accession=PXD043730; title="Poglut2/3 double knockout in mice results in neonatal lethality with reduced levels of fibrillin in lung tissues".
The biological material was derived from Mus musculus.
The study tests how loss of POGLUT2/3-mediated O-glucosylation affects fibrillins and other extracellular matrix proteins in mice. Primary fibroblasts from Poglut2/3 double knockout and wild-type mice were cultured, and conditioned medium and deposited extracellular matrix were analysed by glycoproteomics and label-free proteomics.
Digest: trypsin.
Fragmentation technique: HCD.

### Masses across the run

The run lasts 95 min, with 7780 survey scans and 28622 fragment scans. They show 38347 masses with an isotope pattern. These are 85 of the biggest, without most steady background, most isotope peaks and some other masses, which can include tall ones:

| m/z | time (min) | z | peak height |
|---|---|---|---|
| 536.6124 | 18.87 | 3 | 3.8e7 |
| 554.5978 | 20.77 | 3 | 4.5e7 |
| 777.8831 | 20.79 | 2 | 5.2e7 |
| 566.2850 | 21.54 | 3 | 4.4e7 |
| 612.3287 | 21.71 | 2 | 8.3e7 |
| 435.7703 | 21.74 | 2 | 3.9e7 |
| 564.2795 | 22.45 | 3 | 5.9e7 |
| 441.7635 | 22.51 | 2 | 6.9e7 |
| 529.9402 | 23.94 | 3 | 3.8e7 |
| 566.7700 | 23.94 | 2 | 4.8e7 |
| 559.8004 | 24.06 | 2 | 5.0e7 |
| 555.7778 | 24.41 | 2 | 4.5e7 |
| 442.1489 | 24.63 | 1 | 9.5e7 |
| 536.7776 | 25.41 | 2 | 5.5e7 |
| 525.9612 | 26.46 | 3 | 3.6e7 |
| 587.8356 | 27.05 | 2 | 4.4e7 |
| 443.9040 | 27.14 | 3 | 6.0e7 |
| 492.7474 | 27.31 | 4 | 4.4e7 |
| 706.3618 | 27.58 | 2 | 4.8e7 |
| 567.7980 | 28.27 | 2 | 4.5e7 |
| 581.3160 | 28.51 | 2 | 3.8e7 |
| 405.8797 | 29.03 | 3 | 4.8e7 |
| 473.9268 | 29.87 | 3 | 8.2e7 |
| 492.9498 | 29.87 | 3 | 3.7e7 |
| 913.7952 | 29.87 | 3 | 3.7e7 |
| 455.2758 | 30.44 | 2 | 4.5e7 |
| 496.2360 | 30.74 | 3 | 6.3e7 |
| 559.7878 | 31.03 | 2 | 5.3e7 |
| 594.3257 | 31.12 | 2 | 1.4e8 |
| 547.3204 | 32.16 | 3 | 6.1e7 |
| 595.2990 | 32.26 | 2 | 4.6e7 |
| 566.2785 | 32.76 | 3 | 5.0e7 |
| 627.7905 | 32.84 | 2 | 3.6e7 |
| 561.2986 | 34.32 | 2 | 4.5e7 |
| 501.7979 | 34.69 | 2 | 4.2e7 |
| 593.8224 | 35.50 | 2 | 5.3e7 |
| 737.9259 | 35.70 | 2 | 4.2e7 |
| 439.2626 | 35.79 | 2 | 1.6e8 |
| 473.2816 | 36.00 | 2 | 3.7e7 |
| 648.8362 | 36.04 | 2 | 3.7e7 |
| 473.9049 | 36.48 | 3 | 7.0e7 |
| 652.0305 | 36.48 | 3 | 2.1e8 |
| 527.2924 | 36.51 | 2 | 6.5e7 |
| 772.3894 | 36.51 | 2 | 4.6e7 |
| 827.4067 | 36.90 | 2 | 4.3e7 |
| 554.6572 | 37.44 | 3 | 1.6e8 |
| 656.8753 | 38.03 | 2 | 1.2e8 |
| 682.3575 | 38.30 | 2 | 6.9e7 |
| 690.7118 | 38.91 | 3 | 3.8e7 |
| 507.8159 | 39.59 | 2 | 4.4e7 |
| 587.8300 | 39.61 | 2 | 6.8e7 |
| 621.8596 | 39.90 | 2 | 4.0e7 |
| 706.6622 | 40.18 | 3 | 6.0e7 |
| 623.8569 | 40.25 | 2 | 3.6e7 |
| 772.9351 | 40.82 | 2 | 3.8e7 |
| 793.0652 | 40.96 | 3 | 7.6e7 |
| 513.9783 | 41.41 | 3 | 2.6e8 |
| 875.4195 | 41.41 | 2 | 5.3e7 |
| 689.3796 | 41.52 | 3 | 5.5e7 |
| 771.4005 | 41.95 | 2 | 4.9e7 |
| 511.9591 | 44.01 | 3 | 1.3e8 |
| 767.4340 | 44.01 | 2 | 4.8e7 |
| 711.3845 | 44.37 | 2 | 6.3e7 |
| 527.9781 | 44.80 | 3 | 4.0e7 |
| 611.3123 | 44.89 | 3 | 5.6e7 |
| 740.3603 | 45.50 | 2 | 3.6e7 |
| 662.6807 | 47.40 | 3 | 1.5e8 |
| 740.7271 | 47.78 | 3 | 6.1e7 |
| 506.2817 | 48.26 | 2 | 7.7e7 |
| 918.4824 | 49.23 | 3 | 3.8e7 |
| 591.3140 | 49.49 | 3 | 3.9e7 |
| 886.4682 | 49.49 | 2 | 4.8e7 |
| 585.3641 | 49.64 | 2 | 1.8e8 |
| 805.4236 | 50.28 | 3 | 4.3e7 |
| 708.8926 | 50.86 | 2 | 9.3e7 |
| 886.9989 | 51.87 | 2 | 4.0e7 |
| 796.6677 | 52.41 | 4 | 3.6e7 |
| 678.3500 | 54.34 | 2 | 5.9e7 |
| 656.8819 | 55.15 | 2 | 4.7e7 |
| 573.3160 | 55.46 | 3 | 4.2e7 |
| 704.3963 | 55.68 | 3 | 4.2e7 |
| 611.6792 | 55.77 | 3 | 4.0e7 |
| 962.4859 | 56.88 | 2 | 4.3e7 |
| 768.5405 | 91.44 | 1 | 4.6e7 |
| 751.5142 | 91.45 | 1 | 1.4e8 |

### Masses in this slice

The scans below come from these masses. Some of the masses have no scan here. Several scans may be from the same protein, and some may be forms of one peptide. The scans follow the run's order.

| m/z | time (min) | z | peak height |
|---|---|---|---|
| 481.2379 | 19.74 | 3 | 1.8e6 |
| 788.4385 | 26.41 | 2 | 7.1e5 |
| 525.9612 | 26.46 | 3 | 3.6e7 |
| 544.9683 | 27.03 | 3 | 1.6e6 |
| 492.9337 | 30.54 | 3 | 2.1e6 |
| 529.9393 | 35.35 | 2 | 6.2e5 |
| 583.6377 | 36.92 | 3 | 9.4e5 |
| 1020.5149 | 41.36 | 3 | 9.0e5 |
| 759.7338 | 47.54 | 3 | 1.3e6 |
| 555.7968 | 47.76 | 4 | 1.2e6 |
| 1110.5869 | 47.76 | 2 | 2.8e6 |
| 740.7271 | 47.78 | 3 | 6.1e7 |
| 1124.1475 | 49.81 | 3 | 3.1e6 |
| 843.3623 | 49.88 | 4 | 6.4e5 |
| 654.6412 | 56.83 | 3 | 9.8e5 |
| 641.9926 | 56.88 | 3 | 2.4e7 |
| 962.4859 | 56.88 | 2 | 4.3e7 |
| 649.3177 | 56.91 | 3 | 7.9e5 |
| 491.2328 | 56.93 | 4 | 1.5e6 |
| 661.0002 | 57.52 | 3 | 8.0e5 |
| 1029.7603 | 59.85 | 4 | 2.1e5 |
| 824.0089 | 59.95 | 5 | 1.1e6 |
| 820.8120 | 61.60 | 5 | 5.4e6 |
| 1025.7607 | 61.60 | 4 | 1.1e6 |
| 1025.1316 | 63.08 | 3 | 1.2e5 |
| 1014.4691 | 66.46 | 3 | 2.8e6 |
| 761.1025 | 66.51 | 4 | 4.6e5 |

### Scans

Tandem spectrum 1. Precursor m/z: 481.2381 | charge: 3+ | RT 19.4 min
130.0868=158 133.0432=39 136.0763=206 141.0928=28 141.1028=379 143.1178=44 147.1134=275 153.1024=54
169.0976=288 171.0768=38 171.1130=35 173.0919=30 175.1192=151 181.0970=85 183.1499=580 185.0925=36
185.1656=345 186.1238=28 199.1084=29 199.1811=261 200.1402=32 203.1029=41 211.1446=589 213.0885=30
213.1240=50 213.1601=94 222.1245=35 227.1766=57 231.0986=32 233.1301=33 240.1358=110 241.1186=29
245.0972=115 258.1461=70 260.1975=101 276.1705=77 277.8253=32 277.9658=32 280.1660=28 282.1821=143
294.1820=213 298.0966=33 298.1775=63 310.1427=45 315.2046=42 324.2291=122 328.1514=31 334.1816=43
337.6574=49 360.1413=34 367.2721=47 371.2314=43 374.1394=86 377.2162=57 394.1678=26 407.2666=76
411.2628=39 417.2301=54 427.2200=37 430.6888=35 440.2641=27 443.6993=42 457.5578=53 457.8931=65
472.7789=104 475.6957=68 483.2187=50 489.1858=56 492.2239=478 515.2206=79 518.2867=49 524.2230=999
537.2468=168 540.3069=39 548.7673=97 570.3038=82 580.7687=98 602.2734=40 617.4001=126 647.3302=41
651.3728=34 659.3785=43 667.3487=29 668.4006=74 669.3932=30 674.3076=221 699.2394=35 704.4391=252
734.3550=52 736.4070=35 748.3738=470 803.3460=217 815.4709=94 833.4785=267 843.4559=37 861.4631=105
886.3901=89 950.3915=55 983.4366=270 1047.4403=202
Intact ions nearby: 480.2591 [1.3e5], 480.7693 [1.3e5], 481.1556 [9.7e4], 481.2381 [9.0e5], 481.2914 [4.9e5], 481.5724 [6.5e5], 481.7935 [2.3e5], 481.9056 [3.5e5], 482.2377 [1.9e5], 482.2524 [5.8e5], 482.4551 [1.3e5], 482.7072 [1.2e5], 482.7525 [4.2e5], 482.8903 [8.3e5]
Identified fragments: 133.0432 immonium C(cam), 141.1028 a2, 169.0976 b2, 175.1192 y1, 276.1705 y2, 282.1821 b3, 324.2291 int. PLI, 337.6574 y5++, 374.1394 int. PM(ox)E, 377.2162 y3, 443.6993 y7-CH4SO++, 457.5578 y11+++, 457.8931 y11+++ 13C, 475.6957 y7++, 492.2239 y8-CH4SO++, 515.2206 y8-H2O++, 524.2230 y8++, 537.2468 y4, 548.7673 y9-CH4SO++, 580.7687 y9++, 674.3076 y5, 803.3460 y6, 886.3901 y7-CH4SO, 950.3915 y7, 983.4366 y8-CH4SO, 1047.4403 y8
Peptide candidates:
1. APLIPM(ox)EHC(cam)TTR: 0.99

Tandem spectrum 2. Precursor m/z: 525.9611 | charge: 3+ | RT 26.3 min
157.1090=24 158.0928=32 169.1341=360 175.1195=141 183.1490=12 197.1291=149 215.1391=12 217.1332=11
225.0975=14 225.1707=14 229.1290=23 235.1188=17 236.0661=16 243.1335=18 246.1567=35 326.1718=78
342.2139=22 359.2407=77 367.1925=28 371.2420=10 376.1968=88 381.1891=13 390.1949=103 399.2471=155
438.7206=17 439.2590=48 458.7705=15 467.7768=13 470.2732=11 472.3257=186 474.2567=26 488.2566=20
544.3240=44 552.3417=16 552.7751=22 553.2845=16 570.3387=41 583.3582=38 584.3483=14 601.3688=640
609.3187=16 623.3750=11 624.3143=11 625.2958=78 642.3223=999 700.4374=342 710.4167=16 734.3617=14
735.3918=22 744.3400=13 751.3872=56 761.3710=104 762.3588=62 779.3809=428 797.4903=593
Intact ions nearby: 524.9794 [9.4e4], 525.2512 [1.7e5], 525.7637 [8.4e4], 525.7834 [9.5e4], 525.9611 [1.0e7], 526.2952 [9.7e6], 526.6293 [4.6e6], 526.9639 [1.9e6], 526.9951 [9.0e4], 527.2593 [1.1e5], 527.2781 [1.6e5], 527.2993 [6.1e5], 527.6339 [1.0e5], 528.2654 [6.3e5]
Identified fragments: 157.1090 y1-H2O, 158.0928 y1-NH3, 169.1341 int. PV-CO, 175.1195 y1, 197.1291 int. PV, 215.1391 int. LE-CO, 229.1290 y2-NH3, 235.1188 int. HP, 243.1335 int. LE, 246.1567 y2, 326.1718 int. PVE, 342.2139 y3-NH3, 359.2407 y3, 371.2420 a3, 381.1891 b7-H2O++, 390.1949 b7++, 399.2471 y7++, 438.7206 b8++, 439.2590 int. PVEL, 458.7705 y8-H2O++, 467.7768 y8++, 470.2732 b4, 472.3257 y4, 488.2566 b9++, 552.3417 int. PVELL, 552.7751 b10++, 583.3582 y5-H2O, 601.3688 y5, 609.3187 b11++, 623.3750 int. PVELLA, 624.3143 b6-H2O, 625.2958 b6-NH3, 642.3223 b6, 700.4374 y6, 751.3872 a7, 761.3710 b7-H2O, 762.3588 b7-NH3, 779.3809 b7, 797.4903 y7
Peptide candidates:
1. RLEAGDHPVELLAR: 0.99

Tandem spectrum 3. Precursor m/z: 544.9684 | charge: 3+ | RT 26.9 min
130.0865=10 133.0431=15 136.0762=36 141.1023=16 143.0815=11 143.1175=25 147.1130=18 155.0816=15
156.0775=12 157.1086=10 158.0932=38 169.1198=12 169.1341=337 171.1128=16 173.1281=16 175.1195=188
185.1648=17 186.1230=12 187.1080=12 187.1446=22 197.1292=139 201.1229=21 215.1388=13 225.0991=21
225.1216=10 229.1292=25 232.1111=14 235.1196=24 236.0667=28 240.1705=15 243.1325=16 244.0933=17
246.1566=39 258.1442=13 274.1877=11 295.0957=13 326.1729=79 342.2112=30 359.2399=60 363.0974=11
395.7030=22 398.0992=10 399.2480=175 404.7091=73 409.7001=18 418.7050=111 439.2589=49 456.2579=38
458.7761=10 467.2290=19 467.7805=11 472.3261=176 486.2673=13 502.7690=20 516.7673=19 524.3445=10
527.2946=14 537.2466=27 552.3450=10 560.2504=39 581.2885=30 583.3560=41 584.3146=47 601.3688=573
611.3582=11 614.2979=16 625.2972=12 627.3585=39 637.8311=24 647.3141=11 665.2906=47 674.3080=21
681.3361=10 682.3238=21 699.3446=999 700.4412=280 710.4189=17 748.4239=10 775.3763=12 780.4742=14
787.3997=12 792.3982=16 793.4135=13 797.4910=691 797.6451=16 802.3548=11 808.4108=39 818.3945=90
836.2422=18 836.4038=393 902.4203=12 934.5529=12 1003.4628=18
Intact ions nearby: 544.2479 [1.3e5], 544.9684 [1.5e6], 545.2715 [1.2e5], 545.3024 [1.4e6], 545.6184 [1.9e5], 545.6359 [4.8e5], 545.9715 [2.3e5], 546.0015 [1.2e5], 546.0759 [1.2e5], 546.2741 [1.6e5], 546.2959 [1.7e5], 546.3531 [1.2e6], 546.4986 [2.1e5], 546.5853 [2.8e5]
Against scan 2, the neutral mass is about 57.02 Da heavier. Shared peaks include that scan's y2, y3, y4, y5, y6, y7, y7++ and y8++. Shifted by that mass, divided by the ion's charge: that scan's b4 to 527.2946, b6 to 699.3446, b7 to 836.4038, b7++ to 418.7050, b8++ to 467.2290.
Identified fragments: 157.1086 y1-H2O, 158.0932 y1-NH3, 169.1341 int. PV-CO, 175.1195 y1, 197.1292 int. PV, 215.1388 int. LE-CO, 229.1292 y2-NH3, 235.1196 int. HP, 243.1325 int. LE, 244.0933 int. AGD, 246.1566 y2, 326.1729 int. PVE, 342.2112 y3-NH3, 359.2399 y3, 399.2480 y7++, 409.7001 b7-H2O++, 418.7050 b7++, 439.2589 int. PVEL, 456.2579 b3, 458.7761 y8-H2O++, 467.2290 b8++, 467.7805 y8++, 472.3261 y4, 516.7673 b9++, 527.2946 b4, 552.3450 int. PVELL, 581.2885 b10++, 583.3560 y5-H2O, 584.3146 b5, 601.3688 y5, 637.8311 b11++, 681.3361 b6-H2O, 682.3238 b6-NH3, 699.3446 b6, 700.4412 y6, 797.4910 y7, 808.4108 a7, 818.3945 b7-H2O, 836.4038 b7, 934.5529 y8
Peptide candidates:
1. (cam)-RLEAGDHPVELLAR: 0.60
2. RLE(cam)AGDHPVELLAR: 0.10
Localization is not certain.

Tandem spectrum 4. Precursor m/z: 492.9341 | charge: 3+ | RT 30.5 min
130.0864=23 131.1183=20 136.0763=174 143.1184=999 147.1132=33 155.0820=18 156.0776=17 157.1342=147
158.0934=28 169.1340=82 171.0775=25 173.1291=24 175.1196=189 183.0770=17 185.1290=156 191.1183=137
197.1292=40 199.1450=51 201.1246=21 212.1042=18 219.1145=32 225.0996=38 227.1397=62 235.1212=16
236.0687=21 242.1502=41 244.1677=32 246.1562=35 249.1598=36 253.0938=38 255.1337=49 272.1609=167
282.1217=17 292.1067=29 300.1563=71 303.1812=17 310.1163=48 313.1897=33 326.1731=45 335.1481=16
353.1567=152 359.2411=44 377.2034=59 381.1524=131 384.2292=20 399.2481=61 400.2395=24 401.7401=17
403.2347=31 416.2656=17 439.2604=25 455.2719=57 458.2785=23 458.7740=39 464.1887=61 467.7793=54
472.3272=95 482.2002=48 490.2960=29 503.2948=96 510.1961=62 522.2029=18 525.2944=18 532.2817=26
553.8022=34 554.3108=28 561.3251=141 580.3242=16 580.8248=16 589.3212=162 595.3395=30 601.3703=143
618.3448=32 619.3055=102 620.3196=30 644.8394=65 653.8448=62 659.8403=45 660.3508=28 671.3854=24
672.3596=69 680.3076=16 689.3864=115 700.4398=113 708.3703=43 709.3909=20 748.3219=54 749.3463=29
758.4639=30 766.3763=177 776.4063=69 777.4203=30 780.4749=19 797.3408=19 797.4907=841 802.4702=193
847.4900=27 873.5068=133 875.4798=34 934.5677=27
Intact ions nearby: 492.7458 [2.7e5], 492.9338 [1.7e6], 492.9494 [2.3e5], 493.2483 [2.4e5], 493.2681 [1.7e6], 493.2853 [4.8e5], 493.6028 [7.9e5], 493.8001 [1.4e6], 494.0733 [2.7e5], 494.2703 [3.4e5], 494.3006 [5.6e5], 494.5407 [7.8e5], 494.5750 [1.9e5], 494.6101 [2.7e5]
Compared with scan 2, this peptide measures about 99.08 Da lighter. Recurring here: that scan's y2, y3, y4, y5, y6, y7, y7++ and y8++. Moved by the same mass: scan 2's b7 to 680.3076 (b6 here).
Identified fragments: 143.1184 a1, 157.1342 int. LA-CO, 158.0934 y1-NH3, 169.1340 int. PV-CO, 175.1196 y1, 185.1290 int. LA, 197.1292 int. PV, 225.0996 int. DH-CO, 235.1212 int. HP, 246.1562 y2, 253.0938 int. DH, 272.1609 a2, 300.1563 b2, 310.1163 int. GDH, 326.1731 int. PVE, 359.2411 y3, 381.1524 int. AGDH, 399.2481 y7++, 458.7740 y8-H2O++, 467.7793 y8++, 472.3272 y4, 525.2944 y9++, 553.8022 y10++, 580.3242 y11-H2O++, 580.8248 y11-H2O++ 13C, 589.3212 y11++, 601.3703 y5, 644.8394 y12-H2O++, 653.8448 y12++, 680.3076 b6, 700.4398 y6, 780.4749 y7-NH3, 797.4907 y7
Peptide candidates:
1. (cam)-LEAGDHPVELLAR: 0.85

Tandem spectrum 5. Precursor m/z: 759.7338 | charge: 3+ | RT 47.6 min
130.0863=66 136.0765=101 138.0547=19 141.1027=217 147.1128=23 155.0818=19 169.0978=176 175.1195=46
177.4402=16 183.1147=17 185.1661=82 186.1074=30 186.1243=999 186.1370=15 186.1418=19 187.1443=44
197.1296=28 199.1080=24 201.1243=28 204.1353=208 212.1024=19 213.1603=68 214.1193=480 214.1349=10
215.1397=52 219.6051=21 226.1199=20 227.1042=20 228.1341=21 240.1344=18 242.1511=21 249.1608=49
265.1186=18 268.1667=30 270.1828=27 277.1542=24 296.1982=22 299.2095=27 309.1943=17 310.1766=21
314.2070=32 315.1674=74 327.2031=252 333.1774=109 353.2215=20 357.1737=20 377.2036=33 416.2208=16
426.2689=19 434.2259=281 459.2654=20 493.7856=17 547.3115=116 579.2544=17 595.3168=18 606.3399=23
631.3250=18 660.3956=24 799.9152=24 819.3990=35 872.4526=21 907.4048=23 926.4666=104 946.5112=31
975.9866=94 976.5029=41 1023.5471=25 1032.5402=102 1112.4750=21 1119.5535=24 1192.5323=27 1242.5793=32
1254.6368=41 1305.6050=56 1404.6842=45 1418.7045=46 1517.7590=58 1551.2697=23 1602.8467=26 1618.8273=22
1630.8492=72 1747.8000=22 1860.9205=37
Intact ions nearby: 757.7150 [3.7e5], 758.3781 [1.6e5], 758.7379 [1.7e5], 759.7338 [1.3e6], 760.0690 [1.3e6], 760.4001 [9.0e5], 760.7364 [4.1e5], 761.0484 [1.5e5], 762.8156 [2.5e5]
Identified fragments: 136.0765 immonium Y, 183.1147 int. VT-H2O, 185.1661 int. VL-CO, 186.1243 a2, 187.1443 int. TL-CO, 197.1296 int. TL-H2O, 201.1243 int. VT, 204.1353 y1, 213.1603 int. VL, 214.1193 b2, 215.1397 int. TL, 228.1341 int. NL, 249.1608 int. LY-CO, 277.1542 int. LY, 296.1982 int. LVT-H2O, 299.2095 a3, 309.1943 b3-H2O, 310.1766 b3-NH3, 314.2070 int. LVT, 315.1674 y2-H2O, 327.2031 b3, 333.1774 y2, 416.2208 y3-H2O, 426.2689 b4, 434.2259 y3, 547.3115 y4, 660.3956 y5, 819.3990 y13++, 926.4666 y15++, 975.9866 y16++, 1023.5471 y17-H2O++, 1032.5402 y17++
Peptide candidates:
1. NVLVTLYERDEGNNLLTEK(cam): 0.45
2. NVLVTLYERDEGNNLLTE(cam)K: 0.30
Localization is not certain.

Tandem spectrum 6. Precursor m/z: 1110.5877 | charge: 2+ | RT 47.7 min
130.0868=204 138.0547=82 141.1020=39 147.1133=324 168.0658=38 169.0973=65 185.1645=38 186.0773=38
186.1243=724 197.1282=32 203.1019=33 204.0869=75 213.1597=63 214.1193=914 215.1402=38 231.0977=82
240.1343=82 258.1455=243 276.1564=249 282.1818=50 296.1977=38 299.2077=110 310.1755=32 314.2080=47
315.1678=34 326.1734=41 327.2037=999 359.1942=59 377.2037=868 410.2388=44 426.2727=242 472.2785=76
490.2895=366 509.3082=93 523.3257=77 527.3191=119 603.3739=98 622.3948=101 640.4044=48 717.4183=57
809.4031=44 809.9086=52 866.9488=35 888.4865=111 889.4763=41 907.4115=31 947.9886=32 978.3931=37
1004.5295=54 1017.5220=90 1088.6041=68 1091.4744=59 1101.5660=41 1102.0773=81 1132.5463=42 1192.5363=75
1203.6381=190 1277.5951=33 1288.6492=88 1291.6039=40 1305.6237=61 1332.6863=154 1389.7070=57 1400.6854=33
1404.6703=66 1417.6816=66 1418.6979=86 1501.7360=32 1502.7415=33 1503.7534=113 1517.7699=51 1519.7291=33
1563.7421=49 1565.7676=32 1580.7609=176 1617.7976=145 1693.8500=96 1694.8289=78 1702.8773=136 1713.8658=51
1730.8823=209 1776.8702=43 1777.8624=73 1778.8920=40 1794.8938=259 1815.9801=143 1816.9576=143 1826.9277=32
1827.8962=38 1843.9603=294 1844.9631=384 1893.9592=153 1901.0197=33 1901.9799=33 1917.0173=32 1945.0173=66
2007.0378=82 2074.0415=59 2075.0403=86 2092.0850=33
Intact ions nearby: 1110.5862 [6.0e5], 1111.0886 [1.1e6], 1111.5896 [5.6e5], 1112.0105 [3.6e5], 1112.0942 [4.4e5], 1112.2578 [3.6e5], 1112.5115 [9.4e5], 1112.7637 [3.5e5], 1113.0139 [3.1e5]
Identified fragments: 130.0868 y1-NH3, 147.1133 y1, 185.1645 int. VL-CO, 186.1243 a2, 197.1282 int. TL-H2O, 203.1019 int. TE-CO, 213.1597 int. VL, 214.1193 b2, 215.1402 int. TL, 231.0977 int. TE, 258.1455 y2-H2O, 276.1564 y2, 296.1977 int. LVT-H2O, 299.2077 a3, 310.1755 b3-NH3, 314.2080 int. LVT, 327.2037 b3, 359.1942 y3-H2O, 377.2037 y3, 426.2727 b4, 472.2785 y4-H2O, 490.2895 y4, 509.3082 b5-H2O, 527.3191 b5, 603.3739 y5, 622.3948 b6-H2O, 640.4044 b6, 717.4183 y6, 809.4031 b14++, 809.9086 b14++ 13C, 888.4865 y8, 1017.5220 y9, 1088.6041 b9, 1101.5660 prec-H2O++, 1102.0773 prec-NH3++, 1132.5463 y10, 1203.6381 b10, 1288.6492 y11, 1332.6863 b11, 1389.7070 b12, 1400.6854 y12-NH3, 1417.6816 y12, 1503.7534 b13, 1563.7421 y13-NH3, 1580.7609 y13, 1617.7976 b14, 1693.8500 y14, 1702.8773 a15, 1713.8658 b15-NH3, 1730.8823 b15, 1776.8702 y15-H2O, 1777.8624 y15-NH3, 1794.8938 y15, 1826.9277 b16-NH3, 1843.9603 b16, 1844.9631 b16 13C, 1893.9592 y16, 1917.0173 a17, 1945.0173 b17, 2007.0378 y17, 2074.0415 b18, 2075.0403 b18 13C
Peptide candidates:
1. NVLVTLYERDEGNNLLTEK: 0.99

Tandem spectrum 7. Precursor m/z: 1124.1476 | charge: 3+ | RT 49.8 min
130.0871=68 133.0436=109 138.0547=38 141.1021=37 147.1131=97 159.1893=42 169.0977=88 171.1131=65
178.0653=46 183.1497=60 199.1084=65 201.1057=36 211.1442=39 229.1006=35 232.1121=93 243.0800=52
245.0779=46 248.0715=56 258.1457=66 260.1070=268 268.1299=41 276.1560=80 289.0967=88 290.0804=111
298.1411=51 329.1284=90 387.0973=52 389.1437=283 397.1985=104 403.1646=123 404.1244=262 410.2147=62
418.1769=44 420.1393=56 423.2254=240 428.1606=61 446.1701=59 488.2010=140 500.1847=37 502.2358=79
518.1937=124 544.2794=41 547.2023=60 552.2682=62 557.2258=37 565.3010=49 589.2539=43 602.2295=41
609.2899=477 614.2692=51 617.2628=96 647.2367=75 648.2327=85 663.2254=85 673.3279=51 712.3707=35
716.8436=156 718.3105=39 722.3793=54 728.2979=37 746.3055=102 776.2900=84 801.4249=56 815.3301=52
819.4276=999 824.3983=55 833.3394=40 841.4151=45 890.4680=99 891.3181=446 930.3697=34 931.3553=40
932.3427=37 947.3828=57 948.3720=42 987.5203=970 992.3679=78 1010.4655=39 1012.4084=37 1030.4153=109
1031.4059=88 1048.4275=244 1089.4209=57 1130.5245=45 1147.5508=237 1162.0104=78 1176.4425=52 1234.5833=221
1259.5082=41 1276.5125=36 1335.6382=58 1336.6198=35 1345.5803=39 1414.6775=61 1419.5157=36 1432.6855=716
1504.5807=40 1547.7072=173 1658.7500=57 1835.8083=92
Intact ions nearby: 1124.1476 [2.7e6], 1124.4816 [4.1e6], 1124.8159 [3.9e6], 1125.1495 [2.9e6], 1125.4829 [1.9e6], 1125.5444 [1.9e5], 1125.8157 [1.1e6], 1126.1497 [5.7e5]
Identified fragments: 130.0871 y1-NH3, 133.0436 immonium C(cam), 141.1021 int. PA-CO, 147.1131 y1, 169.0977 int. PA, 171.1131 int. IG, 183.1497 int. PI-CO, 199.1084 int. TP, 201.1057 int. PM-CO, 211.1442 int. PI, 229.1006 int. PM, 232.1121 a2, 245.0779 int. DE, 248.0715 int. SC(cam), 258.1457 y2-H2O, 260.1070 b2, 276.1560 y2, 289.0967 int. C(cam)Q, 290.0804 int. C(cam)E, 329.1284 int. C(cam)PA, 403.1646 int. C(cam)EL, 404.1244 int. C(cam)QD, 410.2147 y7++, 420.1393 int. C(cam)VC(cam), 423.2254 y3, 446.1701 int. PTSC(cam), 488.2010 int. PMC(cam)V, 502.2358 b4, 518.1937 int. C(cam)ELD, 544.2794 int. PIGEF, 552.2682 y4, 565.3010 int. PAPIGE, 609.2899 y5, 617.2628 b5, 648.2327 int. PMC(cam)VC(cam), 716.8436 y13++, 718.3105 a6, 722.3793 y6, 728.2979 b6-H2O, 746.3055 b6, 776.2900 int. PMC(cam)VC(cam)Q, 801.4249 y7-H2O, 815.3301 b7-H2O, 819.4276 y7, 833.3394 b7, 890.4680 y8, 947.3828 b8, 987.5203 y9, 1030.4153 b9-H2O, 1031.4059 b9-NH3, 1048.4275 b9, 1130.5245 y10-NH3, 1147.5508 y10, 1162.0104 y20++, 1234.5833 y11, 1259.5082 b11-NH3, 1276.5125 b11, 1335.6382 y12, 1414.6775 y13-H2O, 1419.5157 b12-NH3, 1432.6855 y13, 1547.7072 y14, 1658.7500 y15-NH3, 1835.8083 y16
Peptide candidates:
1. VC(cam)ELDESNTPMC(cam)VC(cam)QDPTSC(cam)PAPIGEFEK: 0.99

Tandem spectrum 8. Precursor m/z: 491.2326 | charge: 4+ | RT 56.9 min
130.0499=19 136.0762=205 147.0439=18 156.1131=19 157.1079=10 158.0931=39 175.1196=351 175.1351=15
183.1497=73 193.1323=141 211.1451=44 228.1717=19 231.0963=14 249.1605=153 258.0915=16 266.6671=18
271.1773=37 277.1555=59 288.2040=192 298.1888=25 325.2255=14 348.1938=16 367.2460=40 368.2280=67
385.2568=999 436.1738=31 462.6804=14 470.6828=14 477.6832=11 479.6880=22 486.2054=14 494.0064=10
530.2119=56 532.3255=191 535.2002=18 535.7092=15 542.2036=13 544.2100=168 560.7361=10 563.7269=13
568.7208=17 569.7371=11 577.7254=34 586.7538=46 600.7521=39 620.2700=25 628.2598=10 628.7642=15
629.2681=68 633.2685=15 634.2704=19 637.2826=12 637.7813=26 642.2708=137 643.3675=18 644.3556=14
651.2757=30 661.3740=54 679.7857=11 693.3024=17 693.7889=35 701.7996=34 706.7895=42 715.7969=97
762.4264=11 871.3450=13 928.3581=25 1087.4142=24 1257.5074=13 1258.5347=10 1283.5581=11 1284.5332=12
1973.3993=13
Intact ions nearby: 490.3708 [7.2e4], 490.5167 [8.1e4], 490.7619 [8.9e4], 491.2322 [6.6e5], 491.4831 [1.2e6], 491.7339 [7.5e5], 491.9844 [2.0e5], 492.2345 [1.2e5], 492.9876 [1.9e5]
Identified fragments: 136.0762 immonium Y, 157.1079 y1-H2O, 158.0931 y1-NH3, 175.1196 y1, 183.1497 int. PL-CO, 193.1323 y3++, 211.1451 int. PL, 231.0963 int. TE, 249.1605 a2, 258.0915 int. PC(cam), 266.6671 y4++, 271.1773 y2-NH3, 277.1555 b2, 288.2040 y2, 348.1938 b3, 367.2460 y3-H2O, 368.2280 y3-NH3, 385.2568 y3, 532.3255 y4, 661.3740 y5, 871.3450 b7, 1087.4142 b9
Peptide candidates:
1. YIAPC(cam)LDSELTEFPLR plus a calcium ion in place of two protons (+37.947 Da), site not determined: 0.90

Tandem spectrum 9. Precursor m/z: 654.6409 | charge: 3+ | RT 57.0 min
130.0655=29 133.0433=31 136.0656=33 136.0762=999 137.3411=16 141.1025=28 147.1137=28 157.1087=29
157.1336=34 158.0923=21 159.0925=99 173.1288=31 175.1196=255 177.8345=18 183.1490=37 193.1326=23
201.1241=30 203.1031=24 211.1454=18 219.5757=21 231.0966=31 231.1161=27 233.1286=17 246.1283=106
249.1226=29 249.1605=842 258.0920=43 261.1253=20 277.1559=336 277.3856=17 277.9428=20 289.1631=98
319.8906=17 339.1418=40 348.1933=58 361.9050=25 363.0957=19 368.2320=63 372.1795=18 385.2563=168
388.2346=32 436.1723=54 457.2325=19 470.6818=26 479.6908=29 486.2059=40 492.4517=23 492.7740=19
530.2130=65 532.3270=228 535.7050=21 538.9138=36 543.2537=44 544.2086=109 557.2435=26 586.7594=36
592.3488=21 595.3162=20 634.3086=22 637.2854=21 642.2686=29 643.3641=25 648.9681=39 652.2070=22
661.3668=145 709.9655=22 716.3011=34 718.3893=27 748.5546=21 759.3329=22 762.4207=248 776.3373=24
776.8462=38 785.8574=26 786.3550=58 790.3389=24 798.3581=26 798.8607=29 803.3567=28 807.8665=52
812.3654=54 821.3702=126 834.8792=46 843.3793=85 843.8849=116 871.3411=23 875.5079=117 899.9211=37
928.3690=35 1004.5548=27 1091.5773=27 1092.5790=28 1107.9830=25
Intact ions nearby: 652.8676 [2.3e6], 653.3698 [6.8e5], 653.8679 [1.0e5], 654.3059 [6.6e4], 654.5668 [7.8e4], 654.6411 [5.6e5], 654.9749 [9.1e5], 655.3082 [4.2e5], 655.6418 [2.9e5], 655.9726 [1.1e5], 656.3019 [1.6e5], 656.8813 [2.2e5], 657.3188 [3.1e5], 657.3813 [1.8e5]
The same neutral mass as scan 8, at another charge and at about the same time. Recurring here: that scan's b2, b3, b7, y1, y3, y3++, y4 and y5.
Identified fragments: 133.0433 immonium C(cam), 136.0762 immonium Y, 157.1087 y1-H2O, 158.0923 y1-NH3, 175.1196 y1, 183.1490 int. PL-CO, 193.1326 y3++, 203.1031 int. TE-CO, 211.1454 int. PL, 231.0966 int. TE, 249.1605 a2, 258.0920 int. PC(cam), 277.1559 b2, 348.1933 b3, 368.2320 y3-NH3, 385.2563 y3, 532.3270 y4, 538.9138 y13+++, 643.3641 y5-H2O, 648.9681 prec-NH3+++, 661.3668 y5, 759.3329 y12++, 762.4207 y6, 798.8607 y13-H2O++, 807.8665 y13++, 834.8792 y14-NH3++, 843.3793 y14++, 843.8849 y14++ 13C, 871.3411 b7, 875.5079 y7, 899.9211 y15++, 1004.5548 y8, 1091.5773 y9, 1092.5790 y9 13C
Peptide candidates:
1. YIAPC(cam)LDSELTEFPLR + a calcium ion in place of two protons (+37.947 Da) (site open): 0.90

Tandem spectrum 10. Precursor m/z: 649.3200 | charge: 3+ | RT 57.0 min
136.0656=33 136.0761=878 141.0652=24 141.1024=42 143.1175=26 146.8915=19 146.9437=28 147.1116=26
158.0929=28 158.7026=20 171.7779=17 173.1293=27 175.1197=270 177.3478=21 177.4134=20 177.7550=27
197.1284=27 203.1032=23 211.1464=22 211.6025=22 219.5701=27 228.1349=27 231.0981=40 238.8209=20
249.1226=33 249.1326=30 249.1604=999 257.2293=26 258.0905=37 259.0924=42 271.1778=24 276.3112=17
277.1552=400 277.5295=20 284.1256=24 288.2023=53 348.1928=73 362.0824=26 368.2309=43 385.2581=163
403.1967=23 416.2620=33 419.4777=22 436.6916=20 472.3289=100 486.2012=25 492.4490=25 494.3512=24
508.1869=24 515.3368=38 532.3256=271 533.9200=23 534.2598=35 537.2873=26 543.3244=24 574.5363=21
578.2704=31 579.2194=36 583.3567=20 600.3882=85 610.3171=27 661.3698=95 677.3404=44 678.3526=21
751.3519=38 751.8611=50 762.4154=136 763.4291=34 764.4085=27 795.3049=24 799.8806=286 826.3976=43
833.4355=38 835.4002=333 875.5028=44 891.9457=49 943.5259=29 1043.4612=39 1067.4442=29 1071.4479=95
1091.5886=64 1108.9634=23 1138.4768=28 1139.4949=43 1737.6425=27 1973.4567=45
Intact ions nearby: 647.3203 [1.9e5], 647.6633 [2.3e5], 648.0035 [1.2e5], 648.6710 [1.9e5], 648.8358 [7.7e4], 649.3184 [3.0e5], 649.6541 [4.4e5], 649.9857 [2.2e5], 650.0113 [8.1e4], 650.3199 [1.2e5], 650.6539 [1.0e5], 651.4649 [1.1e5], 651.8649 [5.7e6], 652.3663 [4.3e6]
Compared with scan 9, the neutral mass is about 15.96 Da lighter. Shared peaks include that scan's b2, b3, y1, y3, y4, y5, y6 and y7. Shifted by that mass, divided by the ion's charge: scan 9's y12++ to 751.3519, y13++ to 799.8806, y14++ to 835.4002, y15++ to 891.9457.
Identified fragments: 136.0761 immonium Y, 158.0929 y1-NH3, 175.1197 y1, 203.1032 int. TE-CO, 211.1464 int. PL, 231.0981 int. TE, 249.1604 a2, 258.0905 int. PC(cam), 271.1778 y2-NH3, 277.1552 b2, 288.2023 y2, 348.1928 b3, 368.2309 y3-NH3, 385.2581 y3, 508.1869 int. PC(cam)LD(na), 532.3256 y4, 537.2873 y9-H2O++, 661.3698 y5, 751.3519 y12++, 762.4154 y6, 799.8806 y13++, 826.3976 y14-H2O++, 835.4002 y14++, 875.5028 y7, 891.9457 y15++, 1071.4479 b9
Peptide candidates:
1. YIAPC(cam)LDSELTEFPLR + a sodium ion in place of a proton (+21.982 Da) (site open): 0.90

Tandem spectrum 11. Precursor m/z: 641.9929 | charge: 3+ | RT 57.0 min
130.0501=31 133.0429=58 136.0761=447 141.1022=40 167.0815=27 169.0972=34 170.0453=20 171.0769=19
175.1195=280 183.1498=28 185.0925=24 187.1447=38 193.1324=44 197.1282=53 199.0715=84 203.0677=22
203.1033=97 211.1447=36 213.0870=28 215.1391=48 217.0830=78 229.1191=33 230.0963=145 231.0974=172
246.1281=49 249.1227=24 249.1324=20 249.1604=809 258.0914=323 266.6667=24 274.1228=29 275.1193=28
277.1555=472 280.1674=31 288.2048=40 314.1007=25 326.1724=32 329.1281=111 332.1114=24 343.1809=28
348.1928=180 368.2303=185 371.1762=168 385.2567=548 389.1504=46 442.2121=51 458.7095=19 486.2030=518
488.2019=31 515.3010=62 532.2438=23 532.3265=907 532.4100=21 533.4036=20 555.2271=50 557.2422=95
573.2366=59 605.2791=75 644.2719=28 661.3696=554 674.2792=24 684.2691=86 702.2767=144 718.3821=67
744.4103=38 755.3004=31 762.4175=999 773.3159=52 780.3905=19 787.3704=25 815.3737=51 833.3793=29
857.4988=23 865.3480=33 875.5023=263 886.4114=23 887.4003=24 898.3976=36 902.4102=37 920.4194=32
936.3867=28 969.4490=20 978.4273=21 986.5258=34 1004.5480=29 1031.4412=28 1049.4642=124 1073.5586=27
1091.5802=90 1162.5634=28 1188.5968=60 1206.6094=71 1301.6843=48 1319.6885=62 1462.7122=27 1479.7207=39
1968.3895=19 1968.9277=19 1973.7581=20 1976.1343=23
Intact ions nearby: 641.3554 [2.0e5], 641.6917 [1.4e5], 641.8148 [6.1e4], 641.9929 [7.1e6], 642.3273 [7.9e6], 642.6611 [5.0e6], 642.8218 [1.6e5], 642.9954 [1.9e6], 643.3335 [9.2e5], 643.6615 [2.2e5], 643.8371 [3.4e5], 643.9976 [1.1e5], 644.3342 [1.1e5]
Relative to scan 10, this peptide measures about 21.98 Da lighter. The peaks in common include that scan's b3, y1, y2, y3, y4, y5, y6 and y7. Shifted by that mass: that scan's b9 to 1049.4642.
Identified fragments: 133.0429 immonium C(cam), 136.0761 immonium Y, 141.1022 int. AP-CO, 169.0972 int. AP, 175.1195 y1, 183.1498 int. PL-CO, 187.1447 int. LT-CO, 193.1324 y3++, 197.1282 int. LT-H2O, 199.0715 int. SE-H2O, 203.0677 int. DS, 203.1033 int. TE-CO, 211.1447 int. PL, 213.0870 int. TE-H2O, 215.1391 int. LT, 217.0830 int. SE, 229.1191 int. LD, 230.0963 int. PC(cam)-CO, 231.0974 int. TE, 246.1281 int. C(cam)L-CO, 249.1604 a2, 258.0914 int. PC(cam), 266.6667 y4++, 274.1228 int. C(cam)L, 277.1555 b2, 288.2048 y2, 314.1007 int. DSE-H2O, 329.1281 int. APC(cam), 332.1114 int. DSE, 348.1928 b3, 368.2303 y3-NH3, 371.1762 int. PC(cam)L, 385.2567 y3, 389.1504 int. C(cam)LD, 442.2121 int. IAPC(cam), 486.2030 int. PC(cam)LD, 515.3010 y4-NH3, 532.3265 y4, 573.2366 int. PC(cam)LDS, 605.2791 b5, 661.3696 y5, 702.2767 int. PC(cam)LDSE, 744.4103 y6-H2O, 762.4175 y6, 815.3737 b7-H2O, 857.4988 y7-H2O, 875.5023 y7, 902.4102 b8-H2O, 920.4194 b8, 986.5258 y8-H2O, 1004.5480 y8, 1049.4642 b9, 1073.5586 y9-H2O, 1091.5802 y9, 1188.5968 y10-H2O, 1206.6094 y10, 1301.6843 y11-H2O, 1319.6885 y11, 1479.7207 y12
Peptide candidates:
1. YIAPC(cam)LDSELTEFPLR: 0.99

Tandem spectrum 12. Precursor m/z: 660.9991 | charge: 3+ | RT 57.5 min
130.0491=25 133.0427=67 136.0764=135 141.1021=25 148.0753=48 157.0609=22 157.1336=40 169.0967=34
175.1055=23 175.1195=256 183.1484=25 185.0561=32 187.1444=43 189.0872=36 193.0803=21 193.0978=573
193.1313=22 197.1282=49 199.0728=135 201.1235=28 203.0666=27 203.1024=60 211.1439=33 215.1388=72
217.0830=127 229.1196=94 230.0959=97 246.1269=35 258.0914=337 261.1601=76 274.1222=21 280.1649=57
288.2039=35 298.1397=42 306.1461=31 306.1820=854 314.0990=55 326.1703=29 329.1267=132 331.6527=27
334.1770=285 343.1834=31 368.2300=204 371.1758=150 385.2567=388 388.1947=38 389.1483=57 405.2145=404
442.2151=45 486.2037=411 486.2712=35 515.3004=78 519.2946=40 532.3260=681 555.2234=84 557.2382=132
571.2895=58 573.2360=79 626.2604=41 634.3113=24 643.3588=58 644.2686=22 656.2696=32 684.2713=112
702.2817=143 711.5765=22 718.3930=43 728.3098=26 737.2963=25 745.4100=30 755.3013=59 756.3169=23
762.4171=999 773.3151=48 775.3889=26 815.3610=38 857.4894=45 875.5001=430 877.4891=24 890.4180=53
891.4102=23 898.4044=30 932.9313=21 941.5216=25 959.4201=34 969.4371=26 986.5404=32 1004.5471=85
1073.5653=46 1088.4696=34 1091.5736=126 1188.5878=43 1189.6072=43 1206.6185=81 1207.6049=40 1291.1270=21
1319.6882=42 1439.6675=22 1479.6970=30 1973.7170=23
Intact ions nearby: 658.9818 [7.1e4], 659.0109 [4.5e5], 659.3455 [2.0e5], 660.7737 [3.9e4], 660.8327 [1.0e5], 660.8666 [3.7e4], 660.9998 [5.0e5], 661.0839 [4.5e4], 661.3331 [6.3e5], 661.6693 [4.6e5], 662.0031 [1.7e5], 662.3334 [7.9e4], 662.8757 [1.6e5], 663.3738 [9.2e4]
Compared with scan 11, this peptide measures about 57.02 Da heavier. The peaks in common include scan 11's y3, y3++, y4, y6, y7, y8, y9 and y11. Moved by the same mass: scan 11's b2 to 334.1770, b3 to 405.2145.
Identified fragments: 133.0427 immonium C(cam), 136.0764 immonium Y, 141.1021 int. AP-CO, 169.0967 int. AP, 175.1195 y1, 183.1484 int. PL-CO, 185.0561 int. DS-H2O, 187.1444 int. LT-CO, 189.0872 int. SE-CO, 193.0978 a1, 193.1313 y3++, 197.1282 int. LT-H2O, 199.0728 int. SE-H2O, 201.1235 int. LD-CO, 203.0666 int. DS, 211.1439 int. PL, 215.1388 int. LT, 217.0830 int. SE, 229.1196 int. LD, 230.0959 int. PC(cam)-CO, 246.1269 int. C(cam)L-CO, 258.0914 int. PC(cam), 274.1222 int. C(cam)L, 288.2039 y2, 306.1820 a2, 329.1267 int. APC(cam), 334.1770 b2, 368.2300 y3-NH3, 371.1758 int. PC(cam)L, 385.2567 y3, 389.1483 int. C(cam)LD, 405.2145 b3, 442.2151 int. IAPC(cam), 486.2037 int. PC(cam)LD, 515.3004 y4-NH3, 532.3260 y4, 573.2360 int. PC(cam)LDS, 643.3588 y5-H2O, 702.2817 int. PC(cam)LDSE, 762.4171 y6, 775.3889 b6, 857.4894 y7-H2O, 875.5001 y7, 890.4180 b7, 986.5404 y8-H2O, 1004.5471 y8, 1073.5653 y9-H2O, 1088.4696 b9-H2O, 1091.5736 y9, 1188.5878 y10-H2O, 1319.6882 y11
Peptide candidates:
1. (cam)-YIAPC(cam)LDSELTEFPLR: 0.70

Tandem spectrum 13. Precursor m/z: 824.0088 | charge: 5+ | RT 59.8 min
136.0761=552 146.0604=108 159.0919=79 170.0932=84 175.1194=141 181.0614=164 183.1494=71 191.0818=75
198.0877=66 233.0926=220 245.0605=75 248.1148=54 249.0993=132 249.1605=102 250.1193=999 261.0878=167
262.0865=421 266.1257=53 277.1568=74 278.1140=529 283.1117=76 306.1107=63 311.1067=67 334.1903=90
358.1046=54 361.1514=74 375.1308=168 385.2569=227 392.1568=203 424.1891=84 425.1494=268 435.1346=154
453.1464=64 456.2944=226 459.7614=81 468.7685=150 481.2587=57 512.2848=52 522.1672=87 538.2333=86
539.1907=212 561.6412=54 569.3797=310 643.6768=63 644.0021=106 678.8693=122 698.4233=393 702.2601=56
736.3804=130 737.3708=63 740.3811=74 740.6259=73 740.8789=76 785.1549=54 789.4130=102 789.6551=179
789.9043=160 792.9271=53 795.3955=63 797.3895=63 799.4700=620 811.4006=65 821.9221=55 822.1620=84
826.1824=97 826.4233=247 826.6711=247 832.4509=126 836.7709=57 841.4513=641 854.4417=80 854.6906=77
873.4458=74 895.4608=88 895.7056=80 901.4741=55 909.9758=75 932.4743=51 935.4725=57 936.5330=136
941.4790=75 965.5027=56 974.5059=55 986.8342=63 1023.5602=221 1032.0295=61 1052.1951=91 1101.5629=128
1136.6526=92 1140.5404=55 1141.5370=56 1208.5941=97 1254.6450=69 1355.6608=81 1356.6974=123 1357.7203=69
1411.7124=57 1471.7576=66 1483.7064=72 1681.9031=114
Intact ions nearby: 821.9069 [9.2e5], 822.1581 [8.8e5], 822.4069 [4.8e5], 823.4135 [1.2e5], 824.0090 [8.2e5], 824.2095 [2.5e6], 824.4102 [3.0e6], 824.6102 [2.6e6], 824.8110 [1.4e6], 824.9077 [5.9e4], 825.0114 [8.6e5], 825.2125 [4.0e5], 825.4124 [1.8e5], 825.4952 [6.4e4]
Identified fragments: 136.0761 immonium Y, 159.0919 immonium W, 175.1194 y1, 249.1605 int. YI-CO, 250.1193 a2, 261.0878 b2-NH3, 262.0865 int. NM(ox), 266.1257 int. QH, 277.1568 int. YI, 278.1140 b2, 283.1117 int. M(ox)Y-CO, 311.1067 int. M(ox)Y, 334.1903 int. PVH, 375.1308 b3-NH3, 385.2569 y3, 392.1568 b3, 424.1891 int. M(ox)YI, 425.1494 int. YNM(ox), 456.2944 y4, 459.7614 y8-H2O++, 468.7685 y8++, 481.2587 int. FPVH, 512.2848 y9++, 522.1672 b4-NH3, 538.2333 int. NM(ox)YI, 539.1907 b4, 569.3797 y5, 678.8693 y12++, 698.4233 y6, 702.2601 b5, 736.3804 y13++, 792.9271 y14++, 795.3955 int. PVHWQF, 799.4700 y7, 832.4509 y15-H2O++, 841.4513 y15++, 901.4741 y16-NH3++, 909.9758 y16++, 936.5330 y8, 965.5027 y17-NH3++, 986.8342 y25+++, 1023.5602 y9, 1052.1951 y27+++, 1136.6526 y10, 1471.7576 y13, 1681.9031 y15
Peptide candidates:
1. NYNM(ox)YIFPVHWQFGQLDQHPIDGYLSHTELAPLR: 0.99

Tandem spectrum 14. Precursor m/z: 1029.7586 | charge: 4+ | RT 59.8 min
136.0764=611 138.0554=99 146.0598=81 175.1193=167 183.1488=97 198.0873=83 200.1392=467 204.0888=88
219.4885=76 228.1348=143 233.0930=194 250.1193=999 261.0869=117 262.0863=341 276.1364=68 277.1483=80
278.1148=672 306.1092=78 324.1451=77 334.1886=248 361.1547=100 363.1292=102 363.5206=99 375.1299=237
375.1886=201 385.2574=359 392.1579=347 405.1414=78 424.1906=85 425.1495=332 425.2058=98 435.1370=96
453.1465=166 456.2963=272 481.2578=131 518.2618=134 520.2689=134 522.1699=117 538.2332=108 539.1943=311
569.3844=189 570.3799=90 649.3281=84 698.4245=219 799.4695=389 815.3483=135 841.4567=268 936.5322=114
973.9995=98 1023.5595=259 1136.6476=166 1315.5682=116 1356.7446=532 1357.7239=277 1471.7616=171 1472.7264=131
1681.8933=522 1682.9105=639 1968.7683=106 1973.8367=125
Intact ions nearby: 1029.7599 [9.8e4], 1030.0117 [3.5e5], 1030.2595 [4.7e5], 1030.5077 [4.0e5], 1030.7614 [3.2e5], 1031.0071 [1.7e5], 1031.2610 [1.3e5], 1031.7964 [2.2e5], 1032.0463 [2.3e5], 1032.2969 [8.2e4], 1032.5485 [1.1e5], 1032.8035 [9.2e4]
The same neutral mass as scan 13, in a different charge state and at about the same time. The peaks in common include that scan's y6, y7, y8, y9, y10, y13, y15 and y15++.
Identified fragments: 136.0764 immonium Y, 175.1193 y1, 250.1193 a2, 261.0869 b2-NH3, 262.0863 int. NM(ox), 276.1364 int. QF, 278.1148 b2, 324.1451 int. HW, 334.1886 int. PVH, 375.1299 b3-NH3, 385.2574 y3, 392.1579 b3, 424.1906 int. M(ox)YI, 425.1495 int. YNM(ox), 456.2963 y4, 481.2578 int. FPVH, 520.2689 int. PVHW, 522.1699 b4-NH3, 538.2332 int. NM(ox)YI, 539.1943 b4, 569.3844 y5, 698.4245 y6, 799.4695 y7, 815.3483 b6, 841.4567 y15++, 936.5322 y8, 973.9995 y17++, 1023.5595 y9, 1136.6476 y10, 1356.7446 y12, 1471.7616 y13, 1681.8933 y15, 1682.9105 y15 13C
Peptide candidates:
1. NYNM(ox)YIFPVHWQFGQLDQHPIDGYLSHTELAPLR: 0.99

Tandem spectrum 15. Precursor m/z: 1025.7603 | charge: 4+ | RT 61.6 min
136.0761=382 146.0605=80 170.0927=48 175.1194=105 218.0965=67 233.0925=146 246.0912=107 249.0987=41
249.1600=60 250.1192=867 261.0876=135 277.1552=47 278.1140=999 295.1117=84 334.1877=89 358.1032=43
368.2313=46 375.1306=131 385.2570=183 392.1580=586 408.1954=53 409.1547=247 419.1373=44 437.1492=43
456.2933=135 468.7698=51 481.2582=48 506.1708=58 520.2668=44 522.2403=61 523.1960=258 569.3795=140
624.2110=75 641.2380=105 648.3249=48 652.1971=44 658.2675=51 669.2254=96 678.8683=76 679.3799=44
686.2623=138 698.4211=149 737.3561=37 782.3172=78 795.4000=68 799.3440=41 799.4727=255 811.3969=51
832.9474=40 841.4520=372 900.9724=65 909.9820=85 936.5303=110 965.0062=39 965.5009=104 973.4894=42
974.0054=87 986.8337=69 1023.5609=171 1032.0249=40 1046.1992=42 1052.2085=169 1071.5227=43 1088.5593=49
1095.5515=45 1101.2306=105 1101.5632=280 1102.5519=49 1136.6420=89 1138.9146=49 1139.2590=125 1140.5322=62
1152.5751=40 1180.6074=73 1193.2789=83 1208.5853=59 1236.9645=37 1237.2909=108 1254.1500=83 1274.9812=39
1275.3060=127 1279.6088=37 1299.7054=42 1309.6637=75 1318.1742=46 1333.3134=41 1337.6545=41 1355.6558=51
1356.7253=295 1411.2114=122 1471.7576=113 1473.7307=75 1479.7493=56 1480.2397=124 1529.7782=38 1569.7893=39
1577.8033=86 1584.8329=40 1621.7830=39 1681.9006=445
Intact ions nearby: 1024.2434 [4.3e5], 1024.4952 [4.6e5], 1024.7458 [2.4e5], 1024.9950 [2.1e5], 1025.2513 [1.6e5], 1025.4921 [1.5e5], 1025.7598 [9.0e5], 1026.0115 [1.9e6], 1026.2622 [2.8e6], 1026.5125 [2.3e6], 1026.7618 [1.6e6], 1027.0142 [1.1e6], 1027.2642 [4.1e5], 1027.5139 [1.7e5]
Compared with scan 14, this peptide measures about 15.99 Da lighter. The peaks in common include scan 14's y8, y9, y10, y12, y13, y15, y15++ and y17++. Shifted by that mass: scan 14's b4 to 523.1960, b6 to 799.3440.
Identified fragments: 136.0761 immonium Y, 175.1194 y1, 218.0965 int. NM-CO, 246.0912 int. NM, 249.1600 int. YI-CO, 250.1192 a2, 261.0876 b2-NH3, 277.1552 int. YI, 278.1140 b2, 295.1117 int. MY, 334.1877 int. PVH, 368.2313 y3-NH3, 375.1306 b3-NH3, 385.2570 y3, 392.1580 b3, 408.1954 int. MYI, 409.1547 int. YNM, 456.2933 y4, 468.7698 y8++, 481.2582 int. FPVH, 506.1708 b4-NH3, 520.2668 int. PVHW, 522.2403 int. NMYI, 523.1960 b4, 569.3795 y5, 648.3249 int. PVHWQ, 658.2675 a5, 669.2254 b5-NH3, 678.8683 y12++, 686.2623 b5, 698.4211 y6, 782.3172 b6-NH3, 795.4000 int. PVHWQF, 799.3440 b6, 799.4727 y7, 832.9474 y15-NH3++, 841.4520 y15++, 900.9724 y16-H2O++, 909.9820 y16++, 936.5303 y8, 965.0062 y17-H2O++, 965.5009 y17-NH3++, 974.0054 y17++, 986.8337 y25+++, 1023.5609 y9, 1052.2085 y27+++, 1101.2306 y28+++, 1101.5632 y28+++ 13C, 1136.6420 y10, 1138.9146 y29+++, 1139.2590 y29+++ 13C, 1180.6074 y21++, 1193.2789 y30+++, 1236.9645 y31+++, 1237.2909 y31+++ 13C, 1254.1500 y22++, 1274.9812 y32+++, 1275.3060 y32+++ 13C, 1279.6088 b10, 1299.7054 y11, 1309.6637 y23-NH3++, 1318.1742 y23++, 1356.7253 y12, 1411.2114 y24++, 1471.7576 y13, 1479.7493 y25++, 1480.2397 y25++ 13C, 1577.8033 y27++, 1584.8329 y14, 1681.9006 y15
Peptide candidates:
1. NYNMYIFPVHWQFGQLDQHPIDGYLSHTELAPLR: 0.99

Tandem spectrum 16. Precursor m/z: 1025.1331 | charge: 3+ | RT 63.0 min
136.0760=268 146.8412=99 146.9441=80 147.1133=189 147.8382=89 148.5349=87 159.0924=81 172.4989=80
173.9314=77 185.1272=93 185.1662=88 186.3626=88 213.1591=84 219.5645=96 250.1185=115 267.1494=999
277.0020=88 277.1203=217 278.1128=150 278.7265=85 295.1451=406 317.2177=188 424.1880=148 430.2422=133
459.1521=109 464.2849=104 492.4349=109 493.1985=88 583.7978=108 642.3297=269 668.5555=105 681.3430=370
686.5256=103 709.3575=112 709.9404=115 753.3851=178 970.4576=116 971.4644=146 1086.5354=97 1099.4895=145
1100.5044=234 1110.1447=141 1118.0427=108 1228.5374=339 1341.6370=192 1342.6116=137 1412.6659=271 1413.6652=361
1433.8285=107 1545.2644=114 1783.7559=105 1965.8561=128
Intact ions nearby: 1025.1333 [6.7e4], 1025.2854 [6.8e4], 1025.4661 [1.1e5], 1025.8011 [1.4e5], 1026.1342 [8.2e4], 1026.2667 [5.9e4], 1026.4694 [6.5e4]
Identified fragments: 136.0760 immonium Y, 147.1133 y1, 159.0924 immonium W, 185.1272 int. IA, 267.1494 a2, 277.1203 int. FE, 295.1451 b2, 317.2177 y3, 424.1880 b3, 464.2849 y4, 681.3430 y6, 970.4576 y8, 1099.4895 y9, 1228.5374 y10, 1341.6370 y11, 1412.6659 y12, 1413.6652 y12 13C
Peptide candidates:
1. FFETC(cam)DLDNDKYIALEEW(diox)AGC(cam)FGIK: 0.40

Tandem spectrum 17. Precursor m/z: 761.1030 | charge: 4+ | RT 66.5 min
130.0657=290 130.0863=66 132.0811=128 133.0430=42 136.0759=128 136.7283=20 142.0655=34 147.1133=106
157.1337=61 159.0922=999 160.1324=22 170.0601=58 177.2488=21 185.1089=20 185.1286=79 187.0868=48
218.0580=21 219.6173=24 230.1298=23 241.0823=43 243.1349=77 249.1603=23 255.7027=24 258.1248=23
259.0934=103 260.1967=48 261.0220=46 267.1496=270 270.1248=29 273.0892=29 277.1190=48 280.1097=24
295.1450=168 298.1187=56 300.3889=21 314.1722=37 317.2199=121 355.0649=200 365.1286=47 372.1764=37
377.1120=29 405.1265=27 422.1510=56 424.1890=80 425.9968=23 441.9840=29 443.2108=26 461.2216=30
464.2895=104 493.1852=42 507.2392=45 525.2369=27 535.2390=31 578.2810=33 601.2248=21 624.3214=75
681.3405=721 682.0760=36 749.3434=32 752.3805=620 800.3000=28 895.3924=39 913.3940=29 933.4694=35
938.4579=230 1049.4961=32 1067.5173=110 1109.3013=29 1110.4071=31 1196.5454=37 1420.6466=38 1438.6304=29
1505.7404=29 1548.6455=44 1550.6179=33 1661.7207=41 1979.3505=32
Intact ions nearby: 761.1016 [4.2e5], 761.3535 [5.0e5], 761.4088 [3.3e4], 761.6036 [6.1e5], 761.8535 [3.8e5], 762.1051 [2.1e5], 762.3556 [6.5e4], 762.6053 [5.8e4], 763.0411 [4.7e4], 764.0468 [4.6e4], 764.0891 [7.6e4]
Identified fragments: 130.0863 y1-NH3, 133.0430 immonium C(cam), 136.0759 immonium Y, 147.1133 y1, 157.1337 int. IA-CO, 159.0922 immonium W, 185.1286 int. IA, 230.1298 int. WA-CO, 241.0823 int. EE-H2O, 243.1349 int. LE, 258.1248 int. WA, 259.0934 int. EE, 260.1967 y2, 267.1496 a2, 277.1190 int. FE, 295.1450 b2, 314.1722 int. ALE, 317.2199 y3, 365.1286 int. GC(cam)F, 372.1764 int. LEE, 377.1120 int. TC(cam)D, 422.1510 int. GC(cam)FG, 424.1890 b3, 461.2216 y8-NH3++, 464.2895 y4, 525.2369 b4, 624.3214 y5, 681.3405 y6, 752.3805 y7, 800.3000 b6, 938.4579 y8, 1049.4961 y9-H2O, 1196.5454 y10, 1548.6455 b12, 1661.7207 b13
Peptide candidates:
1. FFETC(cam)DLDNDKYIALEEWAGC(cam)FGIK: 0.99

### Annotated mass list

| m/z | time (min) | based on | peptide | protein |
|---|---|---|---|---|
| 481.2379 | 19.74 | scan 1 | APLIPM(ox)EHC(cam)TTR | Sparc |
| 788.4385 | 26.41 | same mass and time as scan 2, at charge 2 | RLEAGDHPVELLAR | Sparc |
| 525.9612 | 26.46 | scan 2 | RLEAGDHPVELLAR | Sparc |
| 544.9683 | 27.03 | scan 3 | (cam)-RLEAGDHPVELLAR (uncertain) | Sparc, if the peptide is right |
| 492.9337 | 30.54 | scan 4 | (cam)-LEAGDHPVELLAR | Sparc |
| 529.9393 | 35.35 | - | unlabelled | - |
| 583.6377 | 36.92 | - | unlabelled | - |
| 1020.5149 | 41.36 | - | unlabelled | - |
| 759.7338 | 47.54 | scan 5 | NVLVTLYERDEGNNLLTEK(cam) (only a guess) | Sparc, if the peptide is right |
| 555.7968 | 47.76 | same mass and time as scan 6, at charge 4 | NVLVTLYERDEGNNLLTEK | Sparc |
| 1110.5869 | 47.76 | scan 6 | NVLVTLYERDEGNNLLTEK | Sparc |
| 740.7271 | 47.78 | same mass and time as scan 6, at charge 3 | NVLVTLYERDEGNNLLTEK | Sparc |
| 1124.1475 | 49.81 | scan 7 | VC(cam)ELDESNTPMC(cam)VC(cam)QDPTSC(cam)PAPIGEFEK | Sparc |
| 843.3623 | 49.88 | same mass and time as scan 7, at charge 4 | VC(cam)ELDESNTPMC(cam)VC(cam)QDPTSC(cam)PAPIGEFEK | Sparc |
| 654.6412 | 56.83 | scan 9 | YIAPC(cam)LDSELTEFPLR + a calcium ion in place of two protons (+37.947 Da) (site open) | Sparc |
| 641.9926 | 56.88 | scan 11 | YIAPC(cam)LDSELTEFPLR | Sparc |
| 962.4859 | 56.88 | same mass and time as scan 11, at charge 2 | YIAPC(cam)LDSELTEFPLR | Sparc |
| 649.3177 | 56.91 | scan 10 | YIAPC(cam)LDSELTEFPLR plus a sodium ion in place of a proton (+21.982 Da), site not determined | Sparc |
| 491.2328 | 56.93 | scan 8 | YIAPC(cam)LDSELTEFPLR with a calcium ion in place of two protons (+37.947 Da); the site is not settled | Sparc |
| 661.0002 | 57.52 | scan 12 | (cam)-YIAPC(cam)LDSELTEFPLR (uncertain) | Sparc, if the peptide is right |
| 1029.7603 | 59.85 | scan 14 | NYNM(ox)YIFPVHWQFGQLDQHPIDGYLSHTELAPLR | Sparc |
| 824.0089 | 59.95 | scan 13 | NYNM(ox)YIFPVHWQFGQLDQHPIDGYLSHTELAPLR | Sparc |
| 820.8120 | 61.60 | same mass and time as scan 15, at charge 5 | NYNMYIFPVHWQFGQLDQHPIDGYLSHTELAPLR | Sparc |
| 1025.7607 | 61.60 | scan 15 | NYNMYIFPVHWQFGQLDQHPIDGYLSHTELAPLR | Sparc |
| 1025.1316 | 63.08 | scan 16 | FFETC(cam)DLDNDKYIALEEW(diox)AGC(cam)FGIK (only a guess) | Sparc, if the peptide is right |
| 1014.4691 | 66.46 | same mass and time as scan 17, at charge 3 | FFETC(cam)DLDNDKYIALEEWAGC(cam)FGIK | Sparc |
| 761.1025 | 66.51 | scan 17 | FFETC(cam)DLDNDKYIALEEWAGC(cam)FGIK | Sparc |

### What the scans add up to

- Scans 1, 2, 4, 6, 7, 8, 9, 10, 11, 13, 14, 15 and 17: 8 peptides of SPARC (Sparc, P07214). These scans cover residues 81-109, 150-165, 172-190, 204-217 and 222-292 of its 302 residues. Scans 3, 5, 12 and 16 may belong here too.